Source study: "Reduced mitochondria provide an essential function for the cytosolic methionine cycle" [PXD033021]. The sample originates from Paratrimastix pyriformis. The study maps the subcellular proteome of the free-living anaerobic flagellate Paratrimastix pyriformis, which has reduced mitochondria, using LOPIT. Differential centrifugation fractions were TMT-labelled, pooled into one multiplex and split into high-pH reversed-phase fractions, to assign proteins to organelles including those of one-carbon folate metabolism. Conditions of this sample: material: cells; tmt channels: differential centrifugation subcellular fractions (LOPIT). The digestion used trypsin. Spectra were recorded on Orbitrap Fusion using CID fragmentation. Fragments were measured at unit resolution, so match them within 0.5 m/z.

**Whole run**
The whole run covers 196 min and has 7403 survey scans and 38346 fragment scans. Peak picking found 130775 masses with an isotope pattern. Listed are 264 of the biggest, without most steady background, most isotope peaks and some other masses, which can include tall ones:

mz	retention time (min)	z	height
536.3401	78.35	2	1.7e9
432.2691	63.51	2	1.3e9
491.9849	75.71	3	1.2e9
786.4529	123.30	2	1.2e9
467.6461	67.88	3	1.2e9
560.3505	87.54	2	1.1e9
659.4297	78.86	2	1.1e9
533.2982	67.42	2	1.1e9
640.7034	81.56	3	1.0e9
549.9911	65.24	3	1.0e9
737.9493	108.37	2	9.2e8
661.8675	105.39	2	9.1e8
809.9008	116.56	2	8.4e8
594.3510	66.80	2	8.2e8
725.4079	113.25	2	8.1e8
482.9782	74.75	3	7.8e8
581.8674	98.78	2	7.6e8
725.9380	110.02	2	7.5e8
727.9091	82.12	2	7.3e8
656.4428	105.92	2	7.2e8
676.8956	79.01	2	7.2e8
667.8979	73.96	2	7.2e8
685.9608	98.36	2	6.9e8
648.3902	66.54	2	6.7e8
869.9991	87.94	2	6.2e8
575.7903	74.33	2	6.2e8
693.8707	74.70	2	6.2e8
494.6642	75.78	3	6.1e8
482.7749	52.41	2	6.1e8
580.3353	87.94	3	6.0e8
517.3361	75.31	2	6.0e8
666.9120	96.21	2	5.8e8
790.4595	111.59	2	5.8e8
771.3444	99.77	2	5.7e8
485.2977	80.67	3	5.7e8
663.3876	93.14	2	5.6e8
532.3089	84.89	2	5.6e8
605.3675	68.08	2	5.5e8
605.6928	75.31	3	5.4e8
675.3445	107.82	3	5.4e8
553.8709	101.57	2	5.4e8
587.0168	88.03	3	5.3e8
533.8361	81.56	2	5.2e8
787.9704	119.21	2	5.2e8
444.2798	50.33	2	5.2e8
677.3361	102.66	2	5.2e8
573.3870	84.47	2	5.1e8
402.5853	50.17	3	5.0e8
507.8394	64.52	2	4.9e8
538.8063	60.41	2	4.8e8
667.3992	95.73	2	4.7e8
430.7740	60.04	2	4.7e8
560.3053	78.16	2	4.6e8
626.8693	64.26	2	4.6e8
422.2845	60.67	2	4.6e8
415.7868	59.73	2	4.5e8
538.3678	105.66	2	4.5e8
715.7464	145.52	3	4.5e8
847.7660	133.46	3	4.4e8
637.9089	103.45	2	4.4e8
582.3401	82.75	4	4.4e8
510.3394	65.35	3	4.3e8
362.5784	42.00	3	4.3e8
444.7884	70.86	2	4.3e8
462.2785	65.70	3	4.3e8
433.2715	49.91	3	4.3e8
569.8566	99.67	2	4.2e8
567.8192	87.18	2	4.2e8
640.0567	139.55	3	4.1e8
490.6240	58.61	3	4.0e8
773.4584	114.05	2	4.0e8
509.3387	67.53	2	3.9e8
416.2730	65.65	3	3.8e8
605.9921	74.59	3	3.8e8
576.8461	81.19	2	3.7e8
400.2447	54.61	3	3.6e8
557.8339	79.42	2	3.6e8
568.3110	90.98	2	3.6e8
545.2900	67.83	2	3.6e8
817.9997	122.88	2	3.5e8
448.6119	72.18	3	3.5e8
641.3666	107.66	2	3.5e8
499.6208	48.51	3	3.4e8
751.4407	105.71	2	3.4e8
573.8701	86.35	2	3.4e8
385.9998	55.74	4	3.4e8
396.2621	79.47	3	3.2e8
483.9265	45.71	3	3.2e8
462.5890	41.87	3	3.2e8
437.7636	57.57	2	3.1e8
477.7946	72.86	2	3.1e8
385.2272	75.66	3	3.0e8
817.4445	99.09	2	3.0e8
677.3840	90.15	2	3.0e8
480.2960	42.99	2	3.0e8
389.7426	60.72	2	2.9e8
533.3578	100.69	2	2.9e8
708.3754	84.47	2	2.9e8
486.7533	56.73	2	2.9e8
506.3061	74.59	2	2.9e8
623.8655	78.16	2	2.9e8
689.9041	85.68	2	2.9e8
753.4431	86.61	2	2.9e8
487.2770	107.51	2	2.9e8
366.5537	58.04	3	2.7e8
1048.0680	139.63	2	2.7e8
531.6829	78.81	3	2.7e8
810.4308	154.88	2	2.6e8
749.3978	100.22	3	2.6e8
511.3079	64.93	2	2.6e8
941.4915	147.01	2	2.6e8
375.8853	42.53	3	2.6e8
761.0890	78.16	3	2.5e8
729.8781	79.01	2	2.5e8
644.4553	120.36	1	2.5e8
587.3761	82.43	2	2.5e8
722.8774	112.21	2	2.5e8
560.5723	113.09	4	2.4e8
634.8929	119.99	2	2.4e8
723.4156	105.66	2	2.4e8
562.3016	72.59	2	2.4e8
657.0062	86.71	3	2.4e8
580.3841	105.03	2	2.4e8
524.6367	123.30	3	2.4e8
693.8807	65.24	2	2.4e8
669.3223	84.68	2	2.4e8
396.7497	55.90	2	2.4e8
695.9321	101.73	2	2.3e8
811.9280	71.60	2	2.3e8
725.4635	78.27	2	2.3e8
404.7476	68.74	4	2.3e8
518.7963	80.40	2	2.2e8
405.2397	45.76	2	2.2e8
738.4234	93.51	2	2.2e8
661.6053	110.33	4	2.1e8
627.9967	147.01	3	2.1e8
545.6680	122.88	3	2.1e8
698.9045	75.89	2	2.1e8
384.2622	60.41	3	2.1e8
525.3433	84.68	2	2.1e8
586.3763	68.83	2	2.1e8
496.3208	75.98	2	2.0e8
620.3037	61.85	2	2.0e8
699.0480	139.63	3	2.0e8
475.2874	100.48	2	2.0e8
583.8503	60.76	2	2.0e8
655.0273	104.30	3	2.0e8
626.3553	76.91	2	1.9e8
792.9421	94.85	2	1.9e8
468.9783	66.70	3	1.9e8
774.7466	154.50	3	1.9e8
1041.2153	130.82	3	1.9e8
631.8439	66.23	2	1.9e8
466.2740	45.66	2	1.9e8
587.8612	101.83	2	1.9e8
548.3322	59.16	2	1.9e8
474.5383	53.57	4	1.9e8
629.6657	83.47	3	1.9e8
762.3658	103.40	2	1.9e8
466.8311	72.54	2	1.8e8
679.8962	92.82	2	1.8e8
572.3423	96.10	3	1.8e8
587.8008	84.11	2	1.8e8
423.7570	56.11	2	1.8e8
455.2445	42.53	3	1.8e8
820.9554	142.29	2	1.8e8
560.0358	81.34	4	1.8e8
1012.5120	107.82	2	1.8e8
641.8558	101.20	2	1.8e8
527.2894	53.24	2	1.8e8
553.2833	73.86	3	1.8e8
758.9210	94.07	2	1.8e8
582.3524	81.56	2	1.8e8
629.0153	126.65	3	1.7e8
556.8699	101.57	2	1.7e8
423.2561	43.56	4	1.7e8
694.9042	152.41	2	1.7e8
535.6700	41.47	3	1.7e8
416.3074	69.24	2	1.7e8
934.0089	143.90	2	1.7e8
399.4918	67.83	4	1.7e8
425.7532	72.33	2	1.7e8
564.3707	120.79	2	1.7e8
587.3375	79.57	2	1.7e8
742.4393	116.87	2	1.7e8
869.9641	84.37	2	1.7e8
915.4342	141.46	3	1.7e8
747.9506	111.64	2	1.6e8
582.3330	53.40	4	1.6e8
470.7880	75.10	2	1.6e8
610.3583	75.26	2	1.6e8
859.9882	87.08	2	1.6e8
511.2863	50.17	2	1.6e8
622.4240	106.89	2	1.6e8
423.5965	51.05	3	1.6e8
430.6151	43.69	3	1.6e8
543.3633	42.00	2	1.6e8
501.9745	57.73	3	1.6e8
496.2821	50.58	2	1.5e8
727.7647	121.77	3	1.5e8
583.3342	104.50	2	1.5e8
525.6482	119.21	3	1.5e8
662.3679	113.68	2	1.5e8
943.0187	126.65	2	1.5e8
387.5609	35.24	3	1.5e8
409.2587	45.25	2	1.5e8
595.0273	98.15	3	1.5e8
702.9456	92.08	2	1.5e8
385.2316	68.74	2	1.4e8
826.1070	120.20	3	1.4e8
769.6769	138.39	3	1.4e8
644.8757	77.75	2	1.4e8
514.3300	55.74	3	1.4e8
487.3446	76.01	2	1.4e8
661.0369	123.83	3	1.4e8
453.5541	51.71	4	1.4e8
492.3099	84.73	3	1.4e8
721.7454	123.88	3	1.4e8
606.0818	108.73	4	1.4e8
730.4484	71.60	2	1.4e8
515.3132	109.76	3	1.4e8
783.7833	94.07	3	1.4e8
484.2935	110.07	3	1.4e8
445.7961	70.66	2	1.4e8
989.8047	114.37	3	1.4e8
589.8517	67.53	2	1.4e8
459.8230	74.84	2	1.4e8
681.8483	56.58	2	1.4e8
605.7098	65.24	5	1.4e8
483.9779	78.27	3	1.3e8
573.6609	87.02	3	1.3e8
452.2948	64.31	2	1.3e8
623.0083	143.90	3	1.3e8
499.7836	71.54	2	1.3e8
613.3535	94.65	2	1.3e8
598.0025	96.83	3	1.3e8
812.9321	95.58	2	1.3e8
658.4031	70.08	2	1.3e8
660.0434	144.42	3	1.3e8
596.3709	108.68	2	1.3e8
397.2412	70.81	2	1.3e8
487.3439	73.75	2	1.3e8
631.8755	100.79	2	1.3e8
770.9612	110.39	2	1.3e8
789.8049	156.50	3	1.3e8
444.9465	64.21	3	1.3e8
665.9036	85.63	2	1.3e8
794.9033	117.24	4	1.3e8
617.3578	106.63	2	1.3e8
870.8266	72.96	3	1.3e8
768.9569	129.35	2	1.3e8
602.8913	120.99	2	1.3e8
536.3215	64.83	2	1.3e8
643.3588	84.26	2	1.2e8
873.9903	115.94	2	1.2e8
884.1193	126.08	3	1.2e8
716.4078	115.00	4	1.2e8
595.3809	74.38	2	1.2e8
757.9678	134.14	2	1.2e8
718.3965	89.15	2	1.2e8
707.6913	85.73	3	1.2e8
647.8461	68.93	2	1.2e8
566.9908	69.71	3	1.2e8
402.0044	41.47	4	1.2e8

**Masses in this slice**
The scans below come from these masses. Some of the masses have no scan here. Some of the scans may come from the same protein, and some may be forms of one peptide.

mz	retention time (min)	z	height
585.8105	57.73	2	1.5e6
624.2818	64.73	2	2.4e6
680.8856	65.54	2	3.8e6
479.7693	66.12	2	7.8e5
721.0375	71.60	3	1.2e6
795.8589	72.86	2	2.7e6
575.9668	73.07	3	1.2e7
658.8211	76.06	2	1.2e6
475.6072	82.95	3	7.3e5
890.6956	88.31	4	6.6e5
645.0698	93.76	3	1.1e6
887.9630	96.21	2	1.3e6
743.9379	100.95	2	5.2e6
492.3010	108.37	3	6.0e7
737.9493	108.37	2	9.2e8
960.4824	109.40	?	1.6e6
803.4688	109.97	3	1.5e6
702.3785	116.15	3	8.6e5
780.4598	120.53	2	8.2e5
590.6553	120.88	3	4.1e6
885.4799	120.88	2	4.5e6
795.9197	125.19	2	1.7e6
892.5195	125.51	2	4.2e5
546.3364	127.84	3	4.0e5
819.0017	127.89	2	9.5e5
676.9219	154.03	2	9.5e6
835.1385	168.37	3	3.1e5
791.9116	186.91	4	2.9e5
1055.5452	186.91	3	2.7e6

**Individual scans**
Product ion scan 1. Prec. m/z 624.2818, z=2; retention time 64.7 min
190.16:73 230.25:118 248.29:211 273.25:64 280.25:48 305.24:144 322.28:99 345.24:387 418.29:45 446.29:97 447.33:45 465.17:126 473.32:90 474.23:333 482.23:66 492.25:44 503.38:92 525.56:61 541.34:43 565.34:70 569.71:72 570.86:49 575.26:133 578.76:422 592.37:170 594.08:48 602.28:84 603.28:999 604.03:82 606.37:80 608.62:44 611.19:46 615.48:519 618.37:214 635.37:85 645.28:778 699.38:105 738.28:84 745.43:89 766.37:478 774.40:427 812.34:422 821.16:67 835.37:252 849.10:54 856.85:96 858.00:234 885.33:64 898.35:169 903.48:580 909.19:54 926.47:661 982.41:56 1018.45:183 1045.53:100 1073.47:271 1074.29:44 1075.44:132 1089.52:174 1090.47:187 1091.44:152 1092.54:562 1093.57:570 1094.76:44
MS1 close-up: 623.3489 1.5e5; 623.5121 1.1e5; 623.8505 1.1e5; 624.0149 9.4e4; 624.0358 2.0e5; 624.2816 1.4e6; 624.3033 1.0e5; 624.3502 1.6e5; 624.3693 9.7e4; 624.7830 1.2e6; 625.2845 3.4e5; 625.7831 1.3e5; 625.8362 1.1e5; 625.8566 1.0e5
Identified fragments: 322.28 [y2+ +FR], 482.23 [y3+ +C[Carbamidomethyl]], 645.28 [y4+ +Y], 774.40 [y5+ +E], 903.48 [y6+ +E], 345.24 [b1+ +[TMT6plex]-D], 474.23 [b2+ +E], 603.28 [b3+ +E], 766.37 [b4+ +Y], 926.47 [b5+ +C[Carbamidomethyl]], 1073.47 [b6+ +F], 305.24 [y2-NH3+], 465.17 [y3-NH3+], 885.33 [y6-H2O+], 446.29 [a2+], 575.26 [a3+], 615.48 [parent-H2O++], 1074.29 [b6+ isotope]
Proposed sequence: [TMT6plex]-DEEYC[Carbamidomethyl]FR, probability 99%
Source protein: 60S ribosome subunit biogenesis protein NIP7 homolog (PAPYR_4302, A0ABQ8UL82)

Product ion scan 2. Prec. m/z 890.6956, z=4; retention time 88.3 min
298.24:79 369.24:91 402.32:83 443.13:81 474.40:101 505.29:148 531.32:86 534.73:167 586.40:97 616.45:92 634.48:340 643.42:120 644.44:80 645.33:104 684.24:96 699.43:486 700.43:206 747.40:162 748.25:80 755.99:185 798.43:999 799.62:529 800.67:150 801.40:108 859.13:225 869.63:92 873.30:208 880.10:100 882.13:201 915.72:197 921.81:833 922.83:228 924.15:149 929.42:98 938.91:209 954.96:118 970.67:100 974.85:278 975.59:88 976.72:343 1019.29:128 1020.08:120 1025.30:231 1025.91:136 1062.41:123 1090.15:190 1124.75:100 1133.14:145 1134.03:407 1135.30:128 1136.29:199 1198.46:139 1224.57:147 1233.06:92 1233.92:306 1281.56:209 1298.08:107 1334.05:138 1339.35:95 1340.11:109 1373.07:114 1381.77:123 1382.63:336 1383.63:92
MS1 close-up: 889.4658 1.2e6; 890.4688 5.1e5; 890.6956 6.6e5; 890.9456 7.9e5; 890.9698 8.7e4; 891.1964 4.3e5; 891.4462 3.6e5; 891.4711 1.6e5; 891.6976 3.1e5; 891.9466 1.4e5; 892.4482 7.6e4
Identified fragments: 505.29 [y2+ +EK[TMT6plex]], 634.48 [y3+ +E], 747.40 [y4+ +L], 924.15 [y11++], 1025.30 [y13++ +TT], 1133.14 [y15++ +SE], 1233.06 [y17++ +AE], 1298.08 [y18++ +E], 1381.77 [y20++ +PA], 921.81 [y20+++], 402.32 [b2+ +[TMT6plex]-AT], 699.43 [b5+ +PAE], 798.43 [b6+ +V], 1382.63 [b12+], 1281.56 [b20++], 700.43 [b5+ isotope], 748.25 [y4+ isotope], 799.62 [b6+ isotope], 1383.63 [b12+ isotope]
Proposed sequence: [TMT6plex]-ATPAEVPAEAESETTMDK[TMT6plex]EDDHLEEK[TMT6plex], probability 99%
Source protein: O-acetyl-ADP-ribose deacetylase MACROD2 (PAPYR_2483, A0ABQ8UTI7)

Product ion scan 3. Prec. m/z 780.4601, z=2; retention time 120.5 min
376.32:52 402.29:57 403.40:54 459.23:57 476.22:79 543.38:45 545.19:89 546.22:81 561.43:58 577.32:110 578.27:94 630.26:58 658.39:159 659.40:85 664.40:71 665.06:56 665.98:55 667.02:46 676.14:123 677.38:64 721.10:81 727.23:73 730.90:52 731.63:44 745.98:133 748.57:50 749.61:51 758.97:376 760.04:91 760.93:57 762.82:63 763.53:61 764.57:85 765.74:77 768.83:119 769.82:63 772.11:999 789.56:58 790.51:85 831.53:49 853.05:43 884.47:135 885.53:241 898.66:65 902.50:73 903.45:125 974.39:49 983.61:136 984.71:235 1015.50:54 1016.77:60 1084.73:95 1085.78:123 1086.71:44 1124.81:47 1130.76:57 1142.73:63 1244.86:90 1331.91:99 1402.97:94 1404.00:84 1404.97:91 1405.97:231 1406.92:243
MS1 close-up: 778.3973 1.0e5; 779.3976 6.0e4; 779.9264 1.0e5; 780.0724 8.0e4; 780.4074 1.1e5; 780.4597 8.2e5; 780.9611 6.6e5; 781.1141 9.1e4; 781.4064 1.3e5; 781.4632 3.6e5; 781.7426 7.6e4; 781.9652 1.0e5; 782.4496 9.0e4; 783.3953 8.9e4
Identified fragments: 476.22 [y4+], 577.32 [y5+ +T], 676.14 [y6+ +V], 789.56 [y7+ +L], 902.50 [y8+ +L], 1015.50 [y9+ +L], 545.19 [b3+ +[TMT6plex]-SNN], 658.39 [b4+ +L], 884.47 [b6+ +LL], 983.61 [b7+ +V], 1084.73 [b8+ +T], 402.29 [y3-NH3+], 459.23 [y4-NH3+], 885.53 [y8-NH3+], 1124.81 [b9-NH3+], 630.26 [a4+], 659.40 [b4+ isotope]
Proposed sequence: [TMT6plex]-SNNLLLVTGPFR, probability 99%
Source protein: 60S ribosomal protein L6-B (PAPYR_9642, A0ABQ8UDH0)

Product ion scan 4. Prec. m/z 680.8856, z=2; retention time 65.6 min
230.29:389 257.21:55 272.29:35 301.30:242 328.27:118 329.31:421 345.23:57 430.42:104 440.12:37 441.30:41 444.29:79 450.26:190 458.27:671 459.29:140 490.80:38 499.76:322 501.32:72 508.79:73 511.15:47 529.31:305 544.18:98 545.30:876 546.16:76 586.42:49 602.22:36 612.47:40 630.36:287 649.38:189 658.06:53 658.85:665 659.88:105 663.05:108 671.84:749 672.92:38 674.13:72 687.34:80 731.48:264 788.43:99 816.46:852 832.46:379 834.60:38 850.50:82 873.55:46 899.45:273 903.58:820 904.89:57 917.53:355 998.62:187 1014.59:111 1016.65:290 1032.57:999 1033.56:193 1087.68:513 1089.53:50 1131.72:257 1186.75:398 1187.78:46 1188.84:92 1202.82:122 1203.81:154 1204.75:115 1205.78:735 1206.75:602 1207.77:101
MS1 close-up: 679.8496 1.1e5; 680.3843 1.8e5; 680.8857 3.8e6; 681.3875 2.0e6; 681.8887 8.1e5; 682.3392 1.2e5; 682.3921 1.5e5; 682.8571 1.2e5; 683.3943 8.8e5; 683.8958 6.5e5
Identified fragments: 345.23 [y3+ +AVR], 444.29 [y4+ +V], 545.30 [y5+ +T], 731.48 [y7+ +GE], 832.46 [y8+ +T], 903.58 [y9+ +A], 1032.57 [y10+ +E], 329.31 [b1+ +[TMT6plex]-V], 458.27 [b2+ +E], 529.31 [b3+ +A], 630.36 [b4+ +T], 687.34 [b5+ +G], 816.46 [b6+ +E], 917.53 [b7+ +T], 1016.65 [b8+ +V], 1087.68 [b9+ +A], 1186.75 [b10+ +V], 257.21 [y2-NH3+], 328.27 [y3-NH3+], 1014.59 [y10-H2O+], 441.30 [b2-NH3+], 612.47 [b4-H2O+], 899.45 [b7-H2O+], 998.62 [b8-H2O+], 301.30 [a1+], 430.42 [a2+], 501.32 [a3+], 788.43 [a6+], 671.84 [parent-H2O++], 459.29 [b2+ isotope], 546.16 [y5+ isotope], 1033.56 [y10+ isotope], 1187.78 [b10+ isotope]
Proposed sequence: [TMT6plex]-VEATGETVAVR, probability 99%
Source protein: U4/U6.U5 tri-snRNP-associated protein 1 (PAPYR_5853, A0ABQ8UGU2)

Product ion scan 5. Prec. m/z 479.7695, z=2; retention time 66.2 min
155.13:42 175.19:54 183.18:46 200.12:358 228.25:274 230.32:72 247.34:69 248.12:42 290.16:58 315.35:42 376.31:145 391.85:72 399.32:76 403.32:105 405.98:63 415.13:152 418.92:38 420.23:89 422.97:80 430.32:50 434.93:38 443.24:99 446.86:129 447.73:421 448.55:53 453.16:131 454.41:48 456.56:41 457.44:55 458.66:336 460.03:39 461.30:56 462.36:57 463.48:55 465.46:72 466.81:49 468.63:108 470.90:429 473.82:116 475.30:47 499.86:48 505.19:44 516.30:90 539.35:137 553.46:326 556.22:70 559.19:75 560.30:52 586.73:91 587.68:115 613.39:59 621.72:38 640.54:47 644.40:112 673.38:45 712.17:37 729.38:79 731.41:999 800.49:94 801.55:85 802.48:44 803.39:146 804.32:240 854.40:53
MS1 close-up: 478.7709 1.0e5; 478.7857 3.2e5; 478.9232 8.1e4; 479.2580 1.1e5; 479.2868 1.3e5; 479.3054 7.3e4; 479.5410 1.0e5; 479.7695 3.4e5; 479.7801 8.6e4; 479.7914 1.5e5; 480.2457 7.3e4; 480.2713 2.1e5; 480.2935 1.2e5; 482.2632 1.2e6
Identified fragments: 175.19 [y1+ +R], 290.16 [y2+ +D], 403.32 [y3+ +I], 516.30 [y4+ +L], 644.40 [y5+ +Q], 731.41 [y6+ +S], 422.97 [y7++ +I], 228.25 [b2+ +NI], 443.24 [b4+ +SQ], 539.35 [b5-NH3+], 200.12 [a2+], 470.90 [parent-H2O++]
Proposed sequence: NISQLIDR, probability 99%
Source protein: 60S ribosome subunit biogenesis protein NIP7 homolog (PAPYR_4302, A0ABQ8UL82)

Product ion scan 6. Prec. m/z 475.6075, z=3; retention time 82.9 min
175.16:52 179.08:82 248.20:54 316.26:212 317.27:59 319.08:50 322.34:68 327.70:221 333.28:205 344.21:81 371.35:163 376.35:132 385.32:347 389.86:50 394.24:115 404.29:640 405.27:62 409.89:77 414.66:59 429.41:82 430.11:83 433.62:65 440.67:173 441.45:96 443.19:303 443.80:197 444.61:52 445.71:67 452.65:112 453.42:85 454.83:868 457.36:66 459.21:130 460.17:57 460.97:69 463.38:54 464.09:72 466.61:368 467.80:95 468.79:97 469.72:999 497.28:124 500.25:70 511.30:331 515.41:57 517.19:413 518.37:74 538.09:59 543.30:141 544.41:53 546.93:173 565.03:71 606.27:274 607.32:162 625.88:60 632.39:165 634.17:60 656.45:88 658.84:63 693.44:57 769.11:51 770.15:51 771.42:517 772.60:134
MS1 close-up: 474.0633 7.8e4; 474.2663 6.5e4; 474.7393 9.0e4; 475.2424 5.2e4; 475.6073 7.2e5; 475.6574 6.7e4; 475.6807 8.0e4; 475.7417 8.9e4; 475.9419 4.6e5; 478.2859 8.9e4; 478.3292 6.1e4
Identified fragments: 175.16 [y1+ +R], 333.28 [y3+ +GT], 404.29 [y4+ +A], 517.19 [y5+ +L], 327.70 [y6++ +H], 385.32 [y7++ +D], 430.11 [b2+ +[TMT6plex]-EA], 543.30 [b3+ +I], 656.45 [b4+ +L], 771.42 [b5+ +D], 454.83 [b6++ +H], 511.30 [b7++ +L], 546.93 [b8++ +A], 625.88 [b10++ +GT], 376.35 [y7-H2O++], 515.41 [a3+], 469.72 [parent-H2O+++], 405.27 [y4+ isotope], 518.37 [y5+ isotope], 544.41 [b3+ isotope], 772.60 [b5+ isotope]
Proposed sequence: [TMT6plex]-EAILDHLAGTR, probability 98%
Source protein: Tubulin-specific chaperone D (PAPYR_6254, A0ABQ8UIU1)

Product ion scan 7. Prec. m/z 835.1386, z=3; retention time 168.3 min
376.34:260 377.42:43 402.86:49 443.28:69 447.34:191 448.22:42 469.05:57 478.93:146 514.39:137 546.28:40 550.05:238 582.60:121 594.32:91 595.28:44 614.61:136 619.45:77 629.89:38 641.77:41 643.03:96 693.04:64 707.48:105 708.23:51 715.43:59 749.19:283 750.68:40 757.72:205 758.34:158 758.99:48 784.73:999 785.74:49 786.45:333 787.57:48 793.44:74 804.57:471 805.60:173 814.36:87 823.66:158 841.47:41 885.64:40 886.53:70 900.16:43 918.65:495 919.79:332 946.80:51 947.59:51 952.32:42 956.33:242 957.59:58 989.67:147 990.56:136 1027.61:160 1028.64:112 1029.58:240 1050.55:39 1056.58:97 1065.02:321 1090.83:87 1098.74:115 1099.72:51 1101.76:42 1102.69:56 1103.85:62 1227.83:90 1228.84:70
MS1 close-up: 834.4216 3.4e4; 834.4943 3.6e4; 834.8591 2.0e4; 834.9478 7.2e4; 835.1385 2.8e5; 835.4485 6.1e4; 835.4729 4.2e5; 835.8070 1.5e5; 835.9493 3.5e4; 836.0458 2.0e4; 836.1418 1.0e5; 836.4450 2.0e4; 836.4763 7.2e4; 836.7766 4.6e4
Identified fragments: 376.34 [y1+ +K[TMT6plex]], 447.34 [y2+ +A], 594.32 [y3+ +F], 707.48 [y4+ +L], 804.57 [y5+ +P], 402.86 [y5++], 918.65 [y6+ +N], 989.67 [y7+ +A], 1090.83 [y8+ +T], 715.43 [b4+], 885.64 [b6+ +VA], 478.93 [b7++ +A], 1027.61 [b8+ +A], 514.39 [b8++], 1098.74 [b9+ +A], 550.05 [b9++], 1227.83 [b10+ +E], 614.61 [b10++], 643.03 [b11++ +G], 758.34 [b13++ +ET], 793.44 [b14++ +A], 1065.02 [b19++], 749.19 [b13-H2O++], 784.73 [b14-H2O++], 841.47 [b15-H2O++], 377.42 [y1+ isotope], 448.22 [y2+ isotope], 595.28 [y3+ isotope], 805.60 [y5+ isotope], 919.79 [y6+ isotope], 1028.64 [b8+ isotope], 1099.72 [b9+ isotope], 1228.84 [b10+ isotope]
Proposed sequence: [TMT6plex]-VLSWVAAAAEGETANPLFAK[TMT6plex], probability 99%
Source protein: Tubulin-specific chaperone D (PAPYR_6254, A0ABQ8UIU1)

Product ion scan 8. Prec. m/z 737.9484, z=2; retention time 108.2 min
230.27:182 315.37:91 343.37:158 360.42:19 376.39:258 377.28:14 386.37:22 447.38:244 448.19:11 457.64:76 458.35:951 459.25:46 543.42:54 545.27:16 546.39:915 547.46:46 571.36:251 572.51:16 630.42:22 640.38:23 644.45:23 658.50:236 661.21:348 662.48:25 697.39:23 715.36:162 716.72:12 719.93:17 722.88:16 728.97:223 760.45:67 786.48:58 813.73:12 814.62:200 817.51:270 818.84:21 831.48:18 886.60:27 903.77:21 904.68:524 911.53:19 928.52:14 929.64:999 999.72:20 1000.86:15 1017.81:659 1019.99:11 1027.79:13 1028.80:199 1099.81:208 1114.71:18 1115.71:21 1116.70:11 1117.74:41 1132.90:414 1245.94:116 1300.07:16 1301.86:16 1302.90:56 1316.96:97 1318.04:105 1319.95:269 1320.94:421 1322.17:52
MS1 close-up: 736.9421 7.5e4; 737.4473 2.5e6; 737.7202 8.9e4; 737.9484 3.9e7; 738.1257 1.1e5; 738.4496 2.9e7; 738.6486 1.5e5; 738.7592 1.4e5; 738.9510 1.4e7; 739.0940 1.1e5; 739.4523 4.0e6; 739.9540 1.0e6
Identified fragments: 376.39 [y1+ +K[TMT6plex]], 447.38 [y2+ +A], 546.39 [y3+ +V], 661.21 [y4+ +D], 760.45 [y5+ +V], 817.51 [y6+ +G], 904.68 [y7+ +S], 1017.81 [y8+ +I], 1132.90 [y9+ +D], 343.37 [b1+ +[TMT6plex]-I], 458.35 [b2+ +D], 571.36 [b3+ +I], 658.50 [b4+ +S], 715.36 [b5+ +G], 814.62 [b6+ +V], 929.64 [b7+ +D], 1028.80 [b8+ +V], 1099.81 [b9+ +A], 644.45 [y4-NH3+], 886.60 [y7-H2O+], 1115.71 [y9-NH3+], 640.38 [b4-H2O+], 697.39 [b5-H2O+], 315.37 [a1+], 543.42 [a3+], 630.42 [a4+], 786.48 [a6+], 728.97 [parent-H2O++], 377.28 [y1+ isotope], 448.19 [y2+ isotope], 459.25 [b2+ isotope], 547.46 [y3+ isotope], 572.51 [b3+ isotope], 1116.70 [y9-NH3+ isotope]
Proposed sequence: [TMT6plex]-IDISGVDVAK[TMT6plex], probability 99%
Source protein: 60S ribosomal protein L6-B (PAPYR_9642, A0ABQ8UDH0)

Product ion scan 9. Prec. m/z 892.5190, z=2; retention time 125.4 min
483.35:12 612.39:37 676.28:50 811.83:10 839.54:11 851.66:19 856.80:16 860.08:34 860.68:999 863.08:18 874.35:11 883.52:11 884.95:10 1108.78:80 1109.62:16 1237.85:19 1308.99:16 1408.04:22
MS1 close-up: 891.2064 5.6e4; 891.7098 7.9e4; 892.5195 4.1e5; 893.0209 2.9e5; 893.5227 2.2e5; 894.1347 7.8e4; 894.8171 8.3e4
Identified fragments: 1108.78 [y11+], 1408.04 [y14+ +VAE], 676.28 [b4+], 1109.62 [y11+ isotope]
Proposed sequence: [TMT6plex]-M[Oxidation]VAEPGQIAIILAGR, probability 90%
Source protein: 60S ribosomal protein L6-B (PAPYR_9642, A0ABQ8UDH0)

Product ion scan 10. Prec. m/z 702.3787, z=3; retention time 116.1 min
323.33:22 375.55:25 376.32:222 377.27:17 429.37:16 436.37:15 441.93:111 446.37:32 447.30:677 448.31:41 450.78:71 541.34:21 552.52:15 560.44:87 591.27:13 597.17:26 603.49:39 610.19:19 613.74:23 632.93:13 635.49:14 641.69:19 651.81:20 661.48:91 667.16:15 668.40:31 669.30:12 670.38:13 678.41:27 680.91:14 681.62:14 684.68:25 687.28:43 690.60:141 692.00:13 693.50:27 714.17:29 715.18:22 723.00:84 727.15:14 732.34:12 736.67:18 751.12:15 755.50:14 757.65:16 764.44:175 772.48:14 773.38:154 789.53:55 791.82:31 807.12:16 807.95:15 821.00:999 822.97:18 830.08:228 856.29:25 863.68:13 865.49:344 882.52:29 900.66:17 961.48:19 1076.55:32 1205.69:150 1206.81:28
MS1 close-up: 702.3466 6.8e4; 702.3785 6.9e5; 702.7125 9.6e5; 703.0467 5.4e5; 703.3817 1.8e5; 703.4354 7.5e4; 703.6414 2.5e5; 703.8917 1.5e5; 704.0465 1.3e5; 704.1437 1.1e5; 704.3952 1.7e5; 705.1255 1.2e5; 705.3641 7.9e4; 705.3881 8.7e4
Identified fragments: 376.32 [y1+ +K[TMT6plex]], 447.30 [y2+ +A], 560.44 [y3+ +L], 661.48 [y4+ +T], 450.78 [y7++ +PAA], 1076.55 [b8+], 1205.69 [b9+ +E], 603.49 [b9++], 651.81 [b10++ +P], 723.00 [b12++ +AA], 773.38 [b13++ +T], 830.08 [b14++ +L], 865.49 [b15++ +A], 882.52 [y7-H2O+], 441.93 [y7-H2O++], 678.41 [b11-H2O++], 764.44 [b13-H2O++], 821.00 [b14-H2O++], 377.27 [y1+ isotope], 448.31 [y2+ isotope], 1206.81 [b9+ isotope]
Proposed sequence: [TMT6plex]-VLSADDMDEPAATLAK[TMT6plex], probability 99%
Source protein: U4/U6.U5 tri-snRNP-associated protein 1 (PAPYR_5853, A0ABQ8UGU2)

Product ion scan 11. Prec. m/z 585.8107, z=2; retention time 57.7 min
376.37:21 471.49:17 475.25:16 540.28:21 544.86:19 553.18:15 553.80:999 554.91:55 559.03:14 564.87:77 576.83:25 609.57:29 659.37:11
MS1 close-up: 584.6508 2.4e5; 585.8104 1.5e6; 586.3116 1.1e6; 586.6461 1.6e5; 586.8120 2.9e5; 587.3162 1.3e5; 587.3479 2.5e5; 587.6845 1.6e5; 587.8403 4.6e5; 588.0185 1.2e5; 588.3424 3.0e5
Identified fragments: 576.83 [parent-H2O++]
Proposed sequence: [TMT6plex]-M[Oxidation]GATFGVSR, probability 60%
Source protein: Transmembrane protein (PAPYR_1423, A0ABQ8UTR9), if the peptide is right

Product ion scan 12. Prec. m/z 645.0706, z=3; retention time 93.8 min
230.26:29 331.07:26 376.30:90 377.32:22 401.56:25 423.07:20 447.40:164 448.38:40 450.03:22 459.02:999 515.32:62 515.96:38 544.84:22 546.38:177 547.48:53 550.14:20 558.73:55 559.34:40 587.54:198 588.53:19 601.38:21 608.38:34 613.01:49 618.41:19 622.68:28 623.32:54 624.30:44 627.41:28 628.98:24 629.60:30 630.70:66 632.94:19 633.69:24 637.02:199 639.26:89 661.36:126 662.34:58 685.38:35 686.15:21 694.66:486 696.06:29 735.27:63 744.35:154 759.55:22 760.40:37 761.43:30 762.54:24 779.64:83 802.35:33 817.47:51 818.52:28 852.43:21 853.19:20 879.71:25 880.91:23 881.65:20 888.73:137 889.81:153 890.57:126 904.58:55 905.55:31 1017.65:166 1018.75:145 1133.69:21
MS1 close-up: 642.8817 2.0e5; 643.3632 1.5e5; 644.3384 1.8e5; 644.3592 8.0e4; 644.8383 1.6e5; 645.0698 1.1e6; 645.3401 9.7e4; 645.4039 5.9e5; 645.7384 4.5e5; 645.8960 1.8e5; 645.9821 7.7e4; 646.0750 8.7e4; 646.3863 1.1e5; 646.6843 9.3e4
Against scan 8, the neutral mass is about 458.31 Da heavier. Recurring here: that scan's y1+, y2+, y3+, y4+, y5+, y6+, y7+ and y8+.
Identified fragments: 376.30 [y1+ +K[TMT6plex]], 447.40 [y2+ +A], 546.38 [y3+ +V], 661.36 [y4+ +D], 760.40 [y5+ +V], 817.47 [y6+ +G], 904.58 [y7+ +S], 1017.65 [y8+ +I], 623.32 [y10++ +ID], 459.02 [b4++], 515.32 [b5++ +I], 587.54 [b7++ +SG], 637.02 [b8++ +V], 694.66 [b9++ +D], 744.35 [b10++ +V], 779.64 [b11++ +A], 639.26 [parent-H2O+++], 377.32 [y1+ isotope], 448.38 [y2+ isotope], 547.48 [y3+ isotope], 662.34 [y4+ isotope], 818.52 [y6+ isotope], 905.55 [y7+ isotope]
Proposed sequence: [TMT6plex]-TK[TMT6plex]IDISGVDVAK[TMT6plex], probability 99%
Source protein: 60S ribosomal protein L6-B (PAPYR_9642, A0ABQ8UDH0)

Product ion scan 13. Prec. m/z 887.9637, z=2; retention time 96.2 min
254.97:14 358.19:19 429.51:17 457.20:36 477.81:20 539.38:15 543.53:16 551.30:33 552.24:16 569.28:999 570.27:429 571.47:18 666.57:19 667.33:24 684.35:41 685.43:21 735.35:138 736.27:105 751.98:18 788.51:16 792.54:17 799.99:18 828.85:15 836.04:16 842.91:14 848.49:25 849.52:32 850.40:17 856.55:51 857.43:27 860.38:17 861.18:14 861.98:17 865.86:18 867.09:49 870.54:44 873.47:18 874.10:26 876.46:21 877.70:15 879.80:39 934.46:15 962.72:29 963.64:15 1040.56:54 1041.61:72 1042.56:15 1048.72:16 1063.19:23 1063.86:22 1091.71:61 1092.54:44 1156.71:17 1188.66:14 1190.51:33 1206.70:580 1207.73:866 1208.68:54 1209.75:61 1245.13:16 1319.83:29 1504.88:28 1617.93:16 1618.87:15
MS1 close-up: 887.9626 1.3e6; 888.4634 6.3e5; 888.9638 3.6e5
Identified fragments: 569.28 [y5+], 684.35 [y6+ +D], 1040.56 [y9+ +NIE], 457.20 [b3+ +[TMT6plex]-AGV], 735.35 [b5+ +YD], 849.52 [b6+ +N], 962.72 [b7+ +I], 1091.71 [b8+ +E], 1206.70 [b9+ +D], 551.30 [y5-H2O+], 667.33 [y6-NH3+], 570.27 [y5+ isotope], 685.43 [y6+ isotope], 850.40 [b6+ isotope], 963.64 [b7+ isotope], 1092.54 [b8+ isotope]
Proposed sequence: [TMT6plex]-AGVYDNIEDPSIPR, probability 99%
Source protein: WIBG Mago-binding domain-containing protein (PAPYR_5185, A0ABQ8ULR1)

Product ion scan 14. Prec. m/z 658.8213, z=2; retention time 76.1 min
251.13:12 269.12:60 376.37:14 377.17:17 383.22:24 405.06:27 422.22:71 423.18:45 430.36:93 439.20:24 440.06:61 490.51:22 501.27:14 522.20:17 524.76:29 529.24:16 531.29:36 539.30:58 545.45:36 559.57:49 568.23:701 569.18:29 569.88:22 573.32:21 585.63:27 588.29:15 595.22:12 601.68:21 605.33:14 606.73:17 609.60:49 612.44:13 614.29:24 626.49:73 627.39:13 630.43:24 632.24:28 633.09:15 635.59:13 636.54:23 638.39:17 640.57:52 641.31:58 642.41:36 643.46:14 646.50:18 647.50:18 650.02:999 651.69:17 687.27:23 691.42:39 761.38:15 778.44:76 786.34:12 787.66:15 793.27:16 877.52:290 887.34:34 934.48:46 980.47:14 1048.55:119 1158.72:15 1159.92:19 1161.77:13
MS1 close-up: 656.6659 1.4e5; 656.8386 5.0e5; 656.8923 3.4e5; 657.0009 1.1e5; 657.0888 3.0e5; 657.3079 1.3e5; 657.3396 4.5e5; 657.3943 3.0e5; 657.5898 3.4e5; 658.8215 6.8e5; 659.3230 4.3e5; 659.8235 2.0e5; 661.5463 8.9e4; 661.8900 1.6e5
Identified fragments: 269.12 [y2+ +SY], 383.22 [y3+ +N], 440.06 [y4+ +G], 539.30 [y5+ +V], 887.34 [y8+ +TC[Carbamidomethyl]S], 430.36 [b2+ +[TMT6plex]-TV], 531.29 [b3+ +T], 691.42 [b4+ +C[Carbamidomethyl]], 778.44 [b5+ +S], 877.52 [b6+ +V], 934.48 [b7+ +G], 1048.55 [b8+ +N], 422.22 [y4-H2O+], 650.02 [parent-H2O++]
Proposed sequence: [TMT6plex]-TVTC[Carbamidomethyl]SVGNSY, probability 99%
Source protein: Transmembrane protein (PAPYR_1423, A0ABQ8UTR9)

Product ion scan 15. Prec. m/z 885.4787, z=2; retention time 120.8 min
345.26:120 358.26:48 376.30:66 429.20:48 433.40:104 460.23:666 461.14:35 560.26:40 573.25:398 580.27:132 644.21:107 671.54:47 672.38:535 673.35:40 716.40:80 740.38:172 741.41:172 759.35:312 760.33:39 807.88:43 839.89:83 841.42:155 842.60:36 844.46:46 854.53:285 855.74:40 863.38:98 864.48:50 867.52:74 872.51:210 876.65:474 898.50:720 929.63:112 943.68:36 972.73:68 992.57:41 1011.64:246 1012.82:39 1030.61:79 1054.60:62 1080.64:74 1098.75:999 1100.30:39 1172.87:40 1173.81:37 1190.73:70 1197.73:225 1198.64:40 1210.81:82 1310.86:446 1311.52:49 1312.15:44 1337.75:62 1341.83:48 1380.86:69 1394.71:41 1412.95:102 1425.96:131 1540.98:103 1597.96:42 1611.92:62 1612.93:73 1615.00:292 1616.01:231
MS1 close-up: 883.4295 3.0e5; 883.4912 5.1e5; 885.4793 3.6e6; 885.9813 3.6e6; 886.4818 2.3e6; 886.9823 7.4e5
Identified fragments: 376.30 [y1+ +K[TMT6plex]], 433.40 [y2+ +G], 580.27 [y3+ +F], 740.38 [y4+ +C[Carbamidomethyl]], 841.42 [y5+ +T], 898.50 [y6+ +G], 1011.64 [y7+ +I], 1098.75 [y8+ +S], 1197.73 [y9+ +V], 1310.86 [y10+ +L], 1425.96 [y11+ +D], 345.26 [b1+ +[TMT6plex]-D], 460.23 [b2+ +D], 573.25 [b3+ +L], 672.38 [b4+ +V], 759.35 [b5+ +S], 872.51 [b6+ +I], 929.63 [b7+ +G], 1030.61 [b8+ +T], 1190.73 [b9+ +C[Carbamidomethyl]], 1337.75 [b10+ +F], 1394.71 [b11+ +G], 358.26 [y1-H2O+], 1080.64 [y8-H2O+], 741.41 [b5-H2O+], 854.53 [b6-H2O+], 844.46 [a6+], 876.65 [parent-H2O++], 461.14 [b2+ isotope], 673.35 [b4+ isotope], 760.33 [b5+ isotope], 842.60 [y5+ isotope], 1012.82 [y7+ isotope], 1198.64 [y9+ isotope]
Proposed sequence: [TMT6plex]-DDLVSIGTC[Carbamidomethyl]FGK[TMT6plex], probability 99%
Source protein: 60S ribosome subunit biogenesis protein NIP7 homolog (PAPYR_4302, A0ABQ8UL82)

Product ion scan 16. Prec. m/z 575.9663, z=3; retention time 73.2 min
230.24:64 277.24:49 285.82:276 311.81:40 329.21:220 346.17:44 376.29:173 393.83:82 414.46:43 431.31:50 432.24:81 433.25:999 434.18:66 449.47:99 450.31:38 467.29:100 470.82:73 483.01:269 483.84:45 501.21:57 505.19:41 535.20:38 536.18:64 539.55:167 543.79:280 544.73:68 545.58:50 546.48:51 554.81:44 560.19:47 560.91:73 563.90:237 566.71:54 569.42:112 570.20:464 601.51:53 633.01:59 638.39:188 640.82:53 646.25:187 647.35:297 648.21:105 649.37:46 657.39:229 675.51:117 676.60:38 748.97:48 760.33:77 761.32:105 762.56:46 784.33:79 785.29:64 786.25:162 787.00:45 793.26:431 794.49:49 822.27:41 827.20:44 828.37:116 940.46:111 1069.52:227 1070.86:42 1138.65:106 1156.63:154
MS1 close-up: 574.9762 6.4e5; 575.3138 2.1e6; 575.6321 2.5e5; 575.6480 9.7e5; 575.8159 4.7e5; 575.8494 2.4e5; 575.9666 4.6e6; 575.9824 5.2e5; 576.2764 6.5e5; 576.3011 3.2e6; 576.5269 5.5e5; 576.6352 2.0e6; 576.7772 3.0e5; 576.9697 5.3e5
Identified fragments: 376.29 [y1+ +K[TMT6plex]], 433.25 [y2+ +G], 285.82 [y3++ +H], 657.39 [y4+ +S], 329.21 [y4++], 393.83 [y5++ +E], 467.29 [y6++ +F], 640.82 [y9++ +EAF], 646.25 [b4+], 793.26 [b5+ +F], 940.46 [b6+ +F], 1069.52 [b7+ +E], 535.20 [b7++], 1156.63 [b8+ +S], 647.35 [b9++ +H], 638.39 [b9-H2O++], 434.18 [y2+ isotope]
Proposed sequence: [TMT6plex]-SEEAFFESHGK[TMT6plex], probability 99%
Source protein: 60S ribosomal protein L6-B (PAPYR_9642, A0ABQ8UDH0)

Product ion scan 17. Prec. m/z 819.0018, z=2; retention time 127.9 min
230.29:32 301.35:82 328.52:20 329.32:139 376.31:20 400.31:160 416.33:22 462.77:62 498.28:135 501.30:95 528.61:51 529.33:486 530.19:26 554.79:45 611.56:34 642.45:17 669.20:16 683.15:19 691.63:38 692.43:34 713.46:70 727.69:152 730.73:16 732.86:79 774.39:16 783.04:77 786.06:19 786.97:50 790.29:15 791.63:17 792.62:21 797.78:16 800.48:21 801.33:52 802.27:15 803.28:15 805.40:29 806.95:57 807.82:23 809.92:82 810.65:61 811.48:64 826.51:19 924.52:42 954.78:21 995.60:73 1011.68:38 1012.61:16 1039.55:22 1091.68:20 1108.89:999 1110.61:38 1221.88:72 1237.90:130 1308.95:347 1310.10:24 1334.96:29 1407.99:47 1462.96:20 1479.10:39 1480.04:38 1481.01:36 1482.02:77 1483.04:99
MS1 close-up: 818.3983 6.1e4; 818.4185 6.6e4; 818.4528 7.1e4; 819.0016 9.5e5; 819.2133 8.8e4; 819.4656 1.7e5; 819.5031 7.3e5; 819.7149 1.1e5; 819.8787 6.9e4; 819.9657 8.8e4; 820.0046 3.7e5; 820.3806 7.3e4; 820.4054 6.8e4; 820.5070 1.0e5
Identified fragments: 416.33 [y4+], 642.45 [y6+ +II], 713.46 [y7+ +A], 954.78 [y9+ +QI], 1011.68 [y10+ +G], 1108.89 [y11+ +P], 1237.90 [y12+ +E], 1308.95 [y13+ +A], 329.32 [b1+ +[TMT6plex]-V], 400.31 [b2+ +A], 811.48 [b6+], 924.52 [b7+ +I], 995.60 [b8+ +A], 1221.88 [b10+ +II], 1334.96 [b11+ +L], 1462.96 [b13+ +AG], 301.35 [a1+], 501.30 [a3+], 529.33 [y5+ or b3+], 809.92 [parent-H2O++], 1012.61 [y10+ isotope], 1310.10 [y13+ isotope]
Proposed sequence: [TMT6plex]-VAEPGQIAIILAGR, probability 99%
Source protein: 60S ribosomal protein L6-B (PAPYR_9642, A0ABQ8UDH0)

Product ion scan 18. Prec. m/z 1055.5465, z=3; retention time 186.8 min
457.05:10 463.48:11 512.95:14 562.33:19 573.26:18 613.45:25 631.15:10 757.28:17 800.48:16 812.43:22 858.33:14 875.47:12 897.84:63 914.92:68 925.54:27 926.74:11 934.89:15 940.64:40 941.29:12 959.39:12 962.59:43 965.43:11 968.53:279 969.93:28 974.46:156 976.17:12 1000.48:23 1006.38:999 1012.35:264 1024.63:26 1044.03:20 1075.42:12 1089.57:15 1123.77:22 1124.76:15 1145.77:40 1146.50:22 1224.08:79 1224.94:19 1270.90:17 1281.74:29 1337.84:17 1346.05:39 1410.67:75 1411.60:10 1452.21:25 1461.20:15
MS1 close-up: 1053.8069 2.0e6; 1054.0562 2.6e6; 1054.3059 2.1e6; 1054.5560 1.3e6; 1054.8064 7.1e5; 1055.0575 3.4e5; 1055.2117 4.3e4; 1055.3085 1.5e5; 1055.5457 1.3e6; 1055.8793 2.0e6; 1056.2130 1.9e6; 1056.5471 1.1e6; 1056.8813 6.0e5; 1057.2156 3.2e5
Identified fragments: 812.43 [b6+], 925.54 [b7+ +I], 1024.63 [b8+ +V], 1123.77 [b9+ +V], 1145.77 [b19++], 1224.08 [b20++ +R], 974.46 [b24+++], 1012.35 [y17-H2O++], 1006.38 [b8-H2O+], 1124.76 [b9+ isotope]
Proposed sequence: [TMT6plex]-DLDPAAIVVFNQSDIGEYLRDEETLI, probability 90%
Source protein: 60S ribosome subunit biogenesis protein NIP7 homolog (PAPYR_4302, A0ABQ8UL82)

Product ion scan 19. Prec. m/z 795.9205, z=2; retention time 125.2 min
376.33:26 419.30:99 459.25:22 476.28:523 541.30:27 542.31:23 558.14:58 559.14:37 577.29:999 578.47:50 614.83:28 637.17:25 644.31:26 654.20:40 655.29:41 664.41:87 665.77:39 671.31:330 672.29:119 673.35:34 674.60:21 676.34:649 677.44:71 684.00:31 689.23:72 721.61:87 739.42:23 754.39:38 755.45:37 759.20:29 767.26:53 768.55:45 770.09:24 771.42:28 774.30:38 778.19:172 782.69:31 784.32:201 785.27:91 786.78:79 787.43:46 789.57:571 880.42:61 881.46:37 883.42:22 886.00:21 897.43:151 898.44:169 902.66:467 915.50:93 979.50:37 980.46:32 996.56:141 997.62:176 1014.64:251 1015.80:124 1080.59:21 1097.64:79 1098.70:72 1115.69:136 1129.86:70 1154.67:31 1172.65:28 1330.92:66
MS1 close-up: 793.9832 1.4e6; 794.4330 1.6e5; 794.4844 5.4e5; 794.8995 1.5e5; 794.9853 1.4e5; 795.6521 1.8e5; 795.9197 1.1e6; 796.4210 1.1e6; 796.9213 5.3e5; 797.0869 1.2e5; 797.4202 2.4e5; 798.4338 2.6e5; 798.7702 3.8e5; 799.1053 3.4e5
Compared with scan 3, this peptide measures about 30.92 Da heavier. The peaks in common include that scan's y4+, y5+, y6+, y7+ and y8+. Shifted by that mass: that scan's b4+ to 689.23 (b6+ here), b6+ to 915.50 (b8+ here), b7+ to 1014.64 (b9+ here), b8+ to 1115.69 (b10+ here).
Identified fragments: 419.30 [y3+ +PFR], 476.28 [y4+ +G], 577.29 [y5+ +T], 676.34 [y6+ +V], 789.57 [y7+ +L], 902.66 [y8+ +L], 1129.86 [y10+ +NL], 1330.92 [y12+ +SN], 689.23 [b6+], 915.50 [b8+ +LL], 1014.64 [b9+ +V], 1115.69 [b10+ +T], 1172.65 [b11+ +G], 459.25 [y4-NH3+], 771.42 [y7-H2O+], 558.14 [b5-H2O+], 671.31 [b6-H2O+], 784.32 [b7-H2O+], 897.43 [b8-H2O+], 898.44 [b8-NH3+], 996.56 [b9-H2O+], 1097.64 [b10-H2O+], 1154.67 [b11-H2O+], 997.62 [b9-NH3+ or y9-H2O+], 578.47 [y5+ isotope], 677.44 [y6+ isotope], 785.27 [b7-H2O+ isotope]
Proposed sequence: EMSNNLLLVTGPFR, probability 99%
Source protein: 60S ribosomal protein L6-B (PAPYR_9642, A0ABQ8UDH0)

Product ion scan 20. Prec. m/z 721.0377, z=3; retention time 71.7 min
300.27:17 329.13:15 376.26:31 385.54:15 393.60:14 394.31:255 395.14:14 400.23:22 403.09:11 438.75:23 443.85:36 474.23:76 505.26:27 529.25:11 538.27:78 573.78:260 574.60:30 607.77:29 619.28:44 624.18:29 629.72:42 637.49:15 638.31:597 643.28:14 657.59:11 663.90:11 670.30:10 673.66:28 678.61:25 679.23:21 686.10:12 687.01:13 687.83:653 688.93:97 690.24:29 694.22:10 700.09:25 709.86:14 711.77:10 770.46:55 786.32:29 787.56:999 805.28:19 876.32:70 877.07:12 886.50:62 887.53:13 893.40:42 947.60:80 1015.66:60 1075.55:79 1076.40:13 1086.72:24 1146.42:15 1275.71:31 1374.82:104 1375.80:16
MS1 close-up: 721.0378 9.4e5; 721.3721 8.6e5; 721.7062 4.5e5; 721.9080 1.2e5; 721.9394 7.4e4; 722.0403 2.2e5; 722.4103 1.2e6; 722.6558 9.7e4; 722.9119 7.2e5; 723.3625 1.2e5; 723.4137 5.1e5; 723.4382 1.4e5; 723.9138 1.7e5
Identified fragments: 376.26 [y1+ +K[TMT6plex]], 505.26 [y2+ +E], 619.28 [y3+ +N], 787.56 [y5+ +PA], 394.31 [y5++], 886.50 [y6+ +V], 443.85 [y6++], 1015.66 [y7+ +E], 1086.72 [y8+ +A], 607.77 [y9++ +Q], 876.32 [b7+], 947.60 [b8+ +A], 474.23 [b8++], 1075.55 [b9+ +Q], 538.27 [b9++], 573.78 [b10++ +A], 1275.71 [b11+ +E], 638.31 [b11++], 1374.82 [b12+ +V], 687.83 [b12++], 893.40 [b16++], 770.46 [y5-NH3+], 887.53 [y6+ isotope], 1076.40 [b9+ isotope], 1375.80 [b12+ isotope]
Proposed sequence: [TMT6plex]-TMGNDGAAQAEVPANEK[TMT6plex], probability 99%
Source protein: O-acetyl-ADP-ribose deacetylase MACROD2 (PAPYR_2483, A0ABQ8UTI7)

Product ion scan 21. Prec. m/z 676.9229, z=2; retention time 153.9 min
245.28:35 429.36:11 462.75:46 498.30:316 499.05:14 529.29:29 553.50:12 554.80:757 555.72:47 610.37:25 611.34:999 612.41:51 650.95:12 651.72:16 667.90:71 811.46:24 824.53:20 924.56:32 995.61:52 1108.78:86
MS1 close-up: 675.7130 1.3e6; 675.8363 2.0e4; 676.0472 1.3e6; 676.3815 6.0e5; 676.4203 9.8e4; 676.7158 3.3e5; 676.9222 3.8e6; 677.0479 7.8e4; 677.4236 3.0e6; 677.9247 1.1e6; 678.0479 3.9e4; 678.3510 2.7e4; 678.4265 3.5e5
Compared with scan 17, the neutral mass is about 284.16 Da lighter. The peaks in common include scan 17's b6+, b7+ and b8+. Shifted by that mass: scan 17's y7+ to 429.36 (y4+ here), y11+ to 824.53 (y8+ here).
Identified fragments: 245.28 [y2+ +IL], 429.36 [y4+ +AI], 824.53 [y8+], 529.29 [b3+ +[TMT6plex]-VAE], 811.46 [b6+ +PGQ], 924.56 [b7+ +I], 995.61 [b8+ +A], 1108.78 [b9+ +I], 667.90 [parent-H2O++]
Proposed sequence: [TMT6plex]-VAEPGQIAIIL, probability 90%
Source protein: 60S ribosomal protein L6-B (PAPYR_9642, A0ABQ8UDH0)

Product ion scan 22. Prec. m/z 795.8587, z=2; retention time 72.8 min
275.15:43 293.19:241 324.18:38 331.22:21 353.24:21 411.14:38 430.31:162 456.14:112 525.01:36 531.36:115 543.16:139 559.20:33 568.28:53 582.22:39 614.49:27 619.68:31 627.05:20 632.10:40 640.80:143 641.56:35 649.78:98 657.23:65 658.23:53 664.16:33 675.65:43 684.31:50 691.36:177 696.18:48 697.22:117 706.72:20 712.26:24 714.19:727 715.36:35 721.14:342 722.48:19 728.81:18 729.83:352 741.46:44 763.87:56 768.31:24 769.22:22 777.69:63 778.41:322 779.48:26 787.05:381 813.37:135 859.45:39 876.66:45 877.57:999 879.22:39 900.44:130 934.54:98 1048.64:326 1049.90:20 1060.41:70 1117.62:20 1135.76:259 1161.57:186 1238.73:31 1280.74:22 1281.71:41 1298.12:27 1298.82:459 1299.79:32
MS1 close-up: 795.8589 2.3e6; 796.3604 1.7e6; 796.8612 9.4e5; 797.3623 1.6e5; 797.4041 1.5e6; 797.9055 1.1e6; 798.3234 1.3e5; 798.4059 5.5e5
Compared with scan 14, this peptide measures about 274.07 Da heavier. Shared peaks include that scan's b2+, b3+, b4+, b5+, b6+, b7+ and b8+. Shifted by that mass: that scan's y2+ to 543.16 (y4+ here), y3+ to 657.23 (y5+ here), y4+ to 714.19 (y6+ here), y5+ to 813.37 (y7+ here), y8+ to 1161.57 (y10+ here).
Identified fragments: 293.19 [y2+ +C[Carbamidomethyl]N], 456.14 [y3+ +Y], 543.16 [y4+ +S], 657.23 [y5+ +N], 714.19 [y6+ +G], 813.37 [y7+ +V], 900.44 [y8+ +S], 1060.41 [y9+ +C[Carbamidomethyl]], 1161.57 [y10+ +T], 331.22 [b1+ +[TMT6plex]-T], 430.31 [b2+ +V], 531.36 [b3+ +T], 691.36 [b4+ +C[Carbamidomethyl]], 778.41 [b5+ +S], 877.57 [b6+ +V], 934.54 [b7+ +G], 1048.64 [b8+ +N], 1135.76 [b9+ +S], 1298.82 [b10+ +Y], 275.15 [y2-H2O+], 696.18 [y6-H2O+], 697.22 [y6-NH3+], 859.45 [b6-H2O+], 1117.62 [b9-H2O+], 1280.74 [b10-H2O+], 1281.71 [b10-NH3+], 787.05 [parent-H2O++], 715.36 [y6+ isotope], 779.48 [b5+ isotope], 1299.79 [b10+ isotope]
Proposed sequence: [TMT6plex]-TVTC[Carbamidomethyl]SVGNSYC[Carbamidomethyl]N, probability 99%
Source protein: Transmembrane protein (PAPYR_1423, A0ABQ8UTR9)

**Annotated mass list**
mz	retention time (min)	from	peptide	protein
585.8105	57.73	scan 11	[TMT6plex]-M[Oxidation]GATFGVSR (uncertain)	Transmembrane protein (A0ABQ8UTR9), if the peptide is right
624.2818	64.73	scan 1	[TMT6plex]-DEEYC[Carbamidomethyl]FR	60S ribosome subunit biogenesis protein NIP7 homolog (A0ABQ8UL82)
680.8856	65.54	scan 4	[TMT6plex]-VEATGETVAVR	U4/U6.U5 tri-snRNP-associated protein 1 (A0ABQ8UGU2)
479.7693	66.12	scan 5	NISQLIDR	60S ribosome subunit biogenesis protein NIP7 homolog (A0ABQ8UL82)
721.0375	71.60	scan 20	[TMT6plex]-TMGNDGAAQAEVPANEK[TMT6plex]	O-acetyl-ADP-ribose deacetylase MACROD2 (A0ABQ8UTI7)
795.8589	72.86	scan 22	[TMT6plex]-TVTC[Carbamidomethyl]SVGNSYC[Carbamidomethyl]N	Transmembrane protein (A0ABQ8UTR9)
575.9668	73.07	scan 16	[TMT6plex]-SEEAFFESHGK[TMT6plex]	60S ribosomal protein L6-B (A0ABQ8UDH0)
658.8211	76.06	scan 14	[TMT6plex]-TVTC[Carbamidomethyl]SVGNSY	Transmembrane protein (A0ABQ8UTR9)
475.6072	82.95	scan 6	[TMT6plex]-EAILDHLAGTR	Tubulin-specific chaperone D (A0ABQ8UIU1)
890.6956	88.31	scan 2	[TMT6plex]-ATPAEVPAEAESETTMDK[TMT6plex]EDDHLEEK[TMT6plex]	O-acetyl-ADP-ribose deacetylase MACROD2 (A0ABQ8UTI7)
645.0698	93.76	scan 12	[TMT6plex]-TK[TMT6plex]IDISGVDVAK[TMT6plex]	60S ribosomal protein L6-B (A0ABQ8UDH0)
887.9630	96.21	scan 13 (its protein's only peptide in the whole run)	[TMT6plex]-AGVYDNIEDPSIPR	WIBG Mago-binding domain-containing protein (A0ABQ8ULR1) (rests on one peptide)
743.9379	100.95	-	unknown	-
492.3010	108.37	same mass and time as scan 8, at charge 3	[TMT6plex]-IDISGVDVAK[TMT6plex]	60S ribosomal protein L6-B (A0ABQ8UDH0)
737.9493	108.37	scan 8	[TMT6plex]-IDISGVDVAK[TMT6plex]	60S ribosomal protein L6-B (A0ABQ8UDH0)
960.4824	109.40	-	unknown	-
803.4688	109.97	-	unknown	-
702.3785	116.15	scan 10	[TMT6plex]-VLSADDMDEPAATLAK[TMT6plex]	U4/U6.U5 tri-snRNP-associated protein 1 (A0ABQ8UGU2)
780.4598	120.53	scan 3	[TMT6plex]-SNNLLLVTGPFR	60S ribosomal protein L6-B (A0ABQ8UDH0)
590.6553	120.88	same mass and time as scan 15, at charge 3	[TMT6plex]-DDLVSIGTC[Carbamidomethyl]FGK[TMT6plex]	60S ribosome subunit biogenesis protein NIP7 homolog (A0ABQ8UL82)
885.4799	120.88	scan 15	[TMT6plex]-DDLVSIGTC[Carbamidomethyl]FGK[TMT6plex]	60S ribosome subunit biogenesis protein NIP7 homolog (A0ABQ8UL82)
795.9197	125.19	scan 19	EMSNNLLLVTGPFR	60S ribosomal protein L6-B (A0ABQ8UDH0)
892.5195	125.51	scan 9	[TMT6plex]-M[Oxidation]VAEPGQIAIILAGR	60S ribosomal protein L6-B (A0ABQ8UDH0)
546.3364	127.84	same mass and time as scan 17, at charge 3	[TMT6plex]-VAEPGQIAIILAGR	60S ribosomal protein L6-B (A0ABQ8UDH0)
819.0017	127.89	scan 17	[TMT6plex]-VAEPGQIAIILAGR	60S ribosomal protein L6-B (A0ABQ8UDH0)
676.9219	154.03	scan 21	[TMT6plex]-VAEPGQIAIIL	60S ribosomal protein L6-B (A0ABQ8UDH0)
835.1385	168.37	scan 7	[TMT6plex]-VLSWVAAAAEGETANPLFAK[TMT6plex]	Tubulin-specific chaperone D (A0ABQ8UIU1)
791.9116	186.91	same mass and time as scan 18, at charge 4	[TMT6plex]-DLDPAAIVVFNQSDIGEYLRDEETLI	60S ribosome subunit biogenesis protein NIP7 homolog (A0ABQ8UL82)
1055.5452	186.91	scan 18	[TMT6plex]-DLDPAAIVVFNQSDIGEYLRDEETLI	60S ribosome subunit biogenesis protein NIP7 homolog (A0ABQ8UL82)

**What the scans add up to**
- Scans 1, 5, 15 and 18: 4 peptides of 60S ribosome subunit biogenesis protein NIP7 homolog (PAPYR_4302, A0ABQ8UL82). These scans cover residues 23-30, 32-38, 61-72 and 155-180 of its 180 residues.
- Scans 2 and 20: 2 peptides of O-acetyl-ADP-ribose deacetylase MACROD2 (PAPYR_2483, A0ABQ8UTI7). These scans cover residues 494-510 and 560-585 of its 723 residues.
- Scans 3, 8, 9, 12, 16, 17, 19 and 21: 8 peptides of 60S ribosomal protein L6-B (PAPYR_9642, A0ABQ8UDH0). These scans cover residues 1-15, 26-39, 58-69 and 85-95 of its 145 residues.
- Scans 4 and 10: 2 peptides of U4/U6.U5 tri-snRNP-associated protein 1 (PAPYR_5853, A0ABQ8UGU2). These scans cover residues 517-532 and 576-586 of its 796 residues.
- Scans 6 and 7: 2 peptides of Tubulin-specific chaperone D (PAPYR_6254, A0ABQ8UIU1). These scans cover residues 287-306 and 647-657 of its 1110 residues.
- Scans 14 and 22: 2 peptides of Transmembrane protein (PAPYR_1423, A0ABQ8UTR9). These scans cover residues 145-156 of its 537 residues. Scan 11 may belong here too.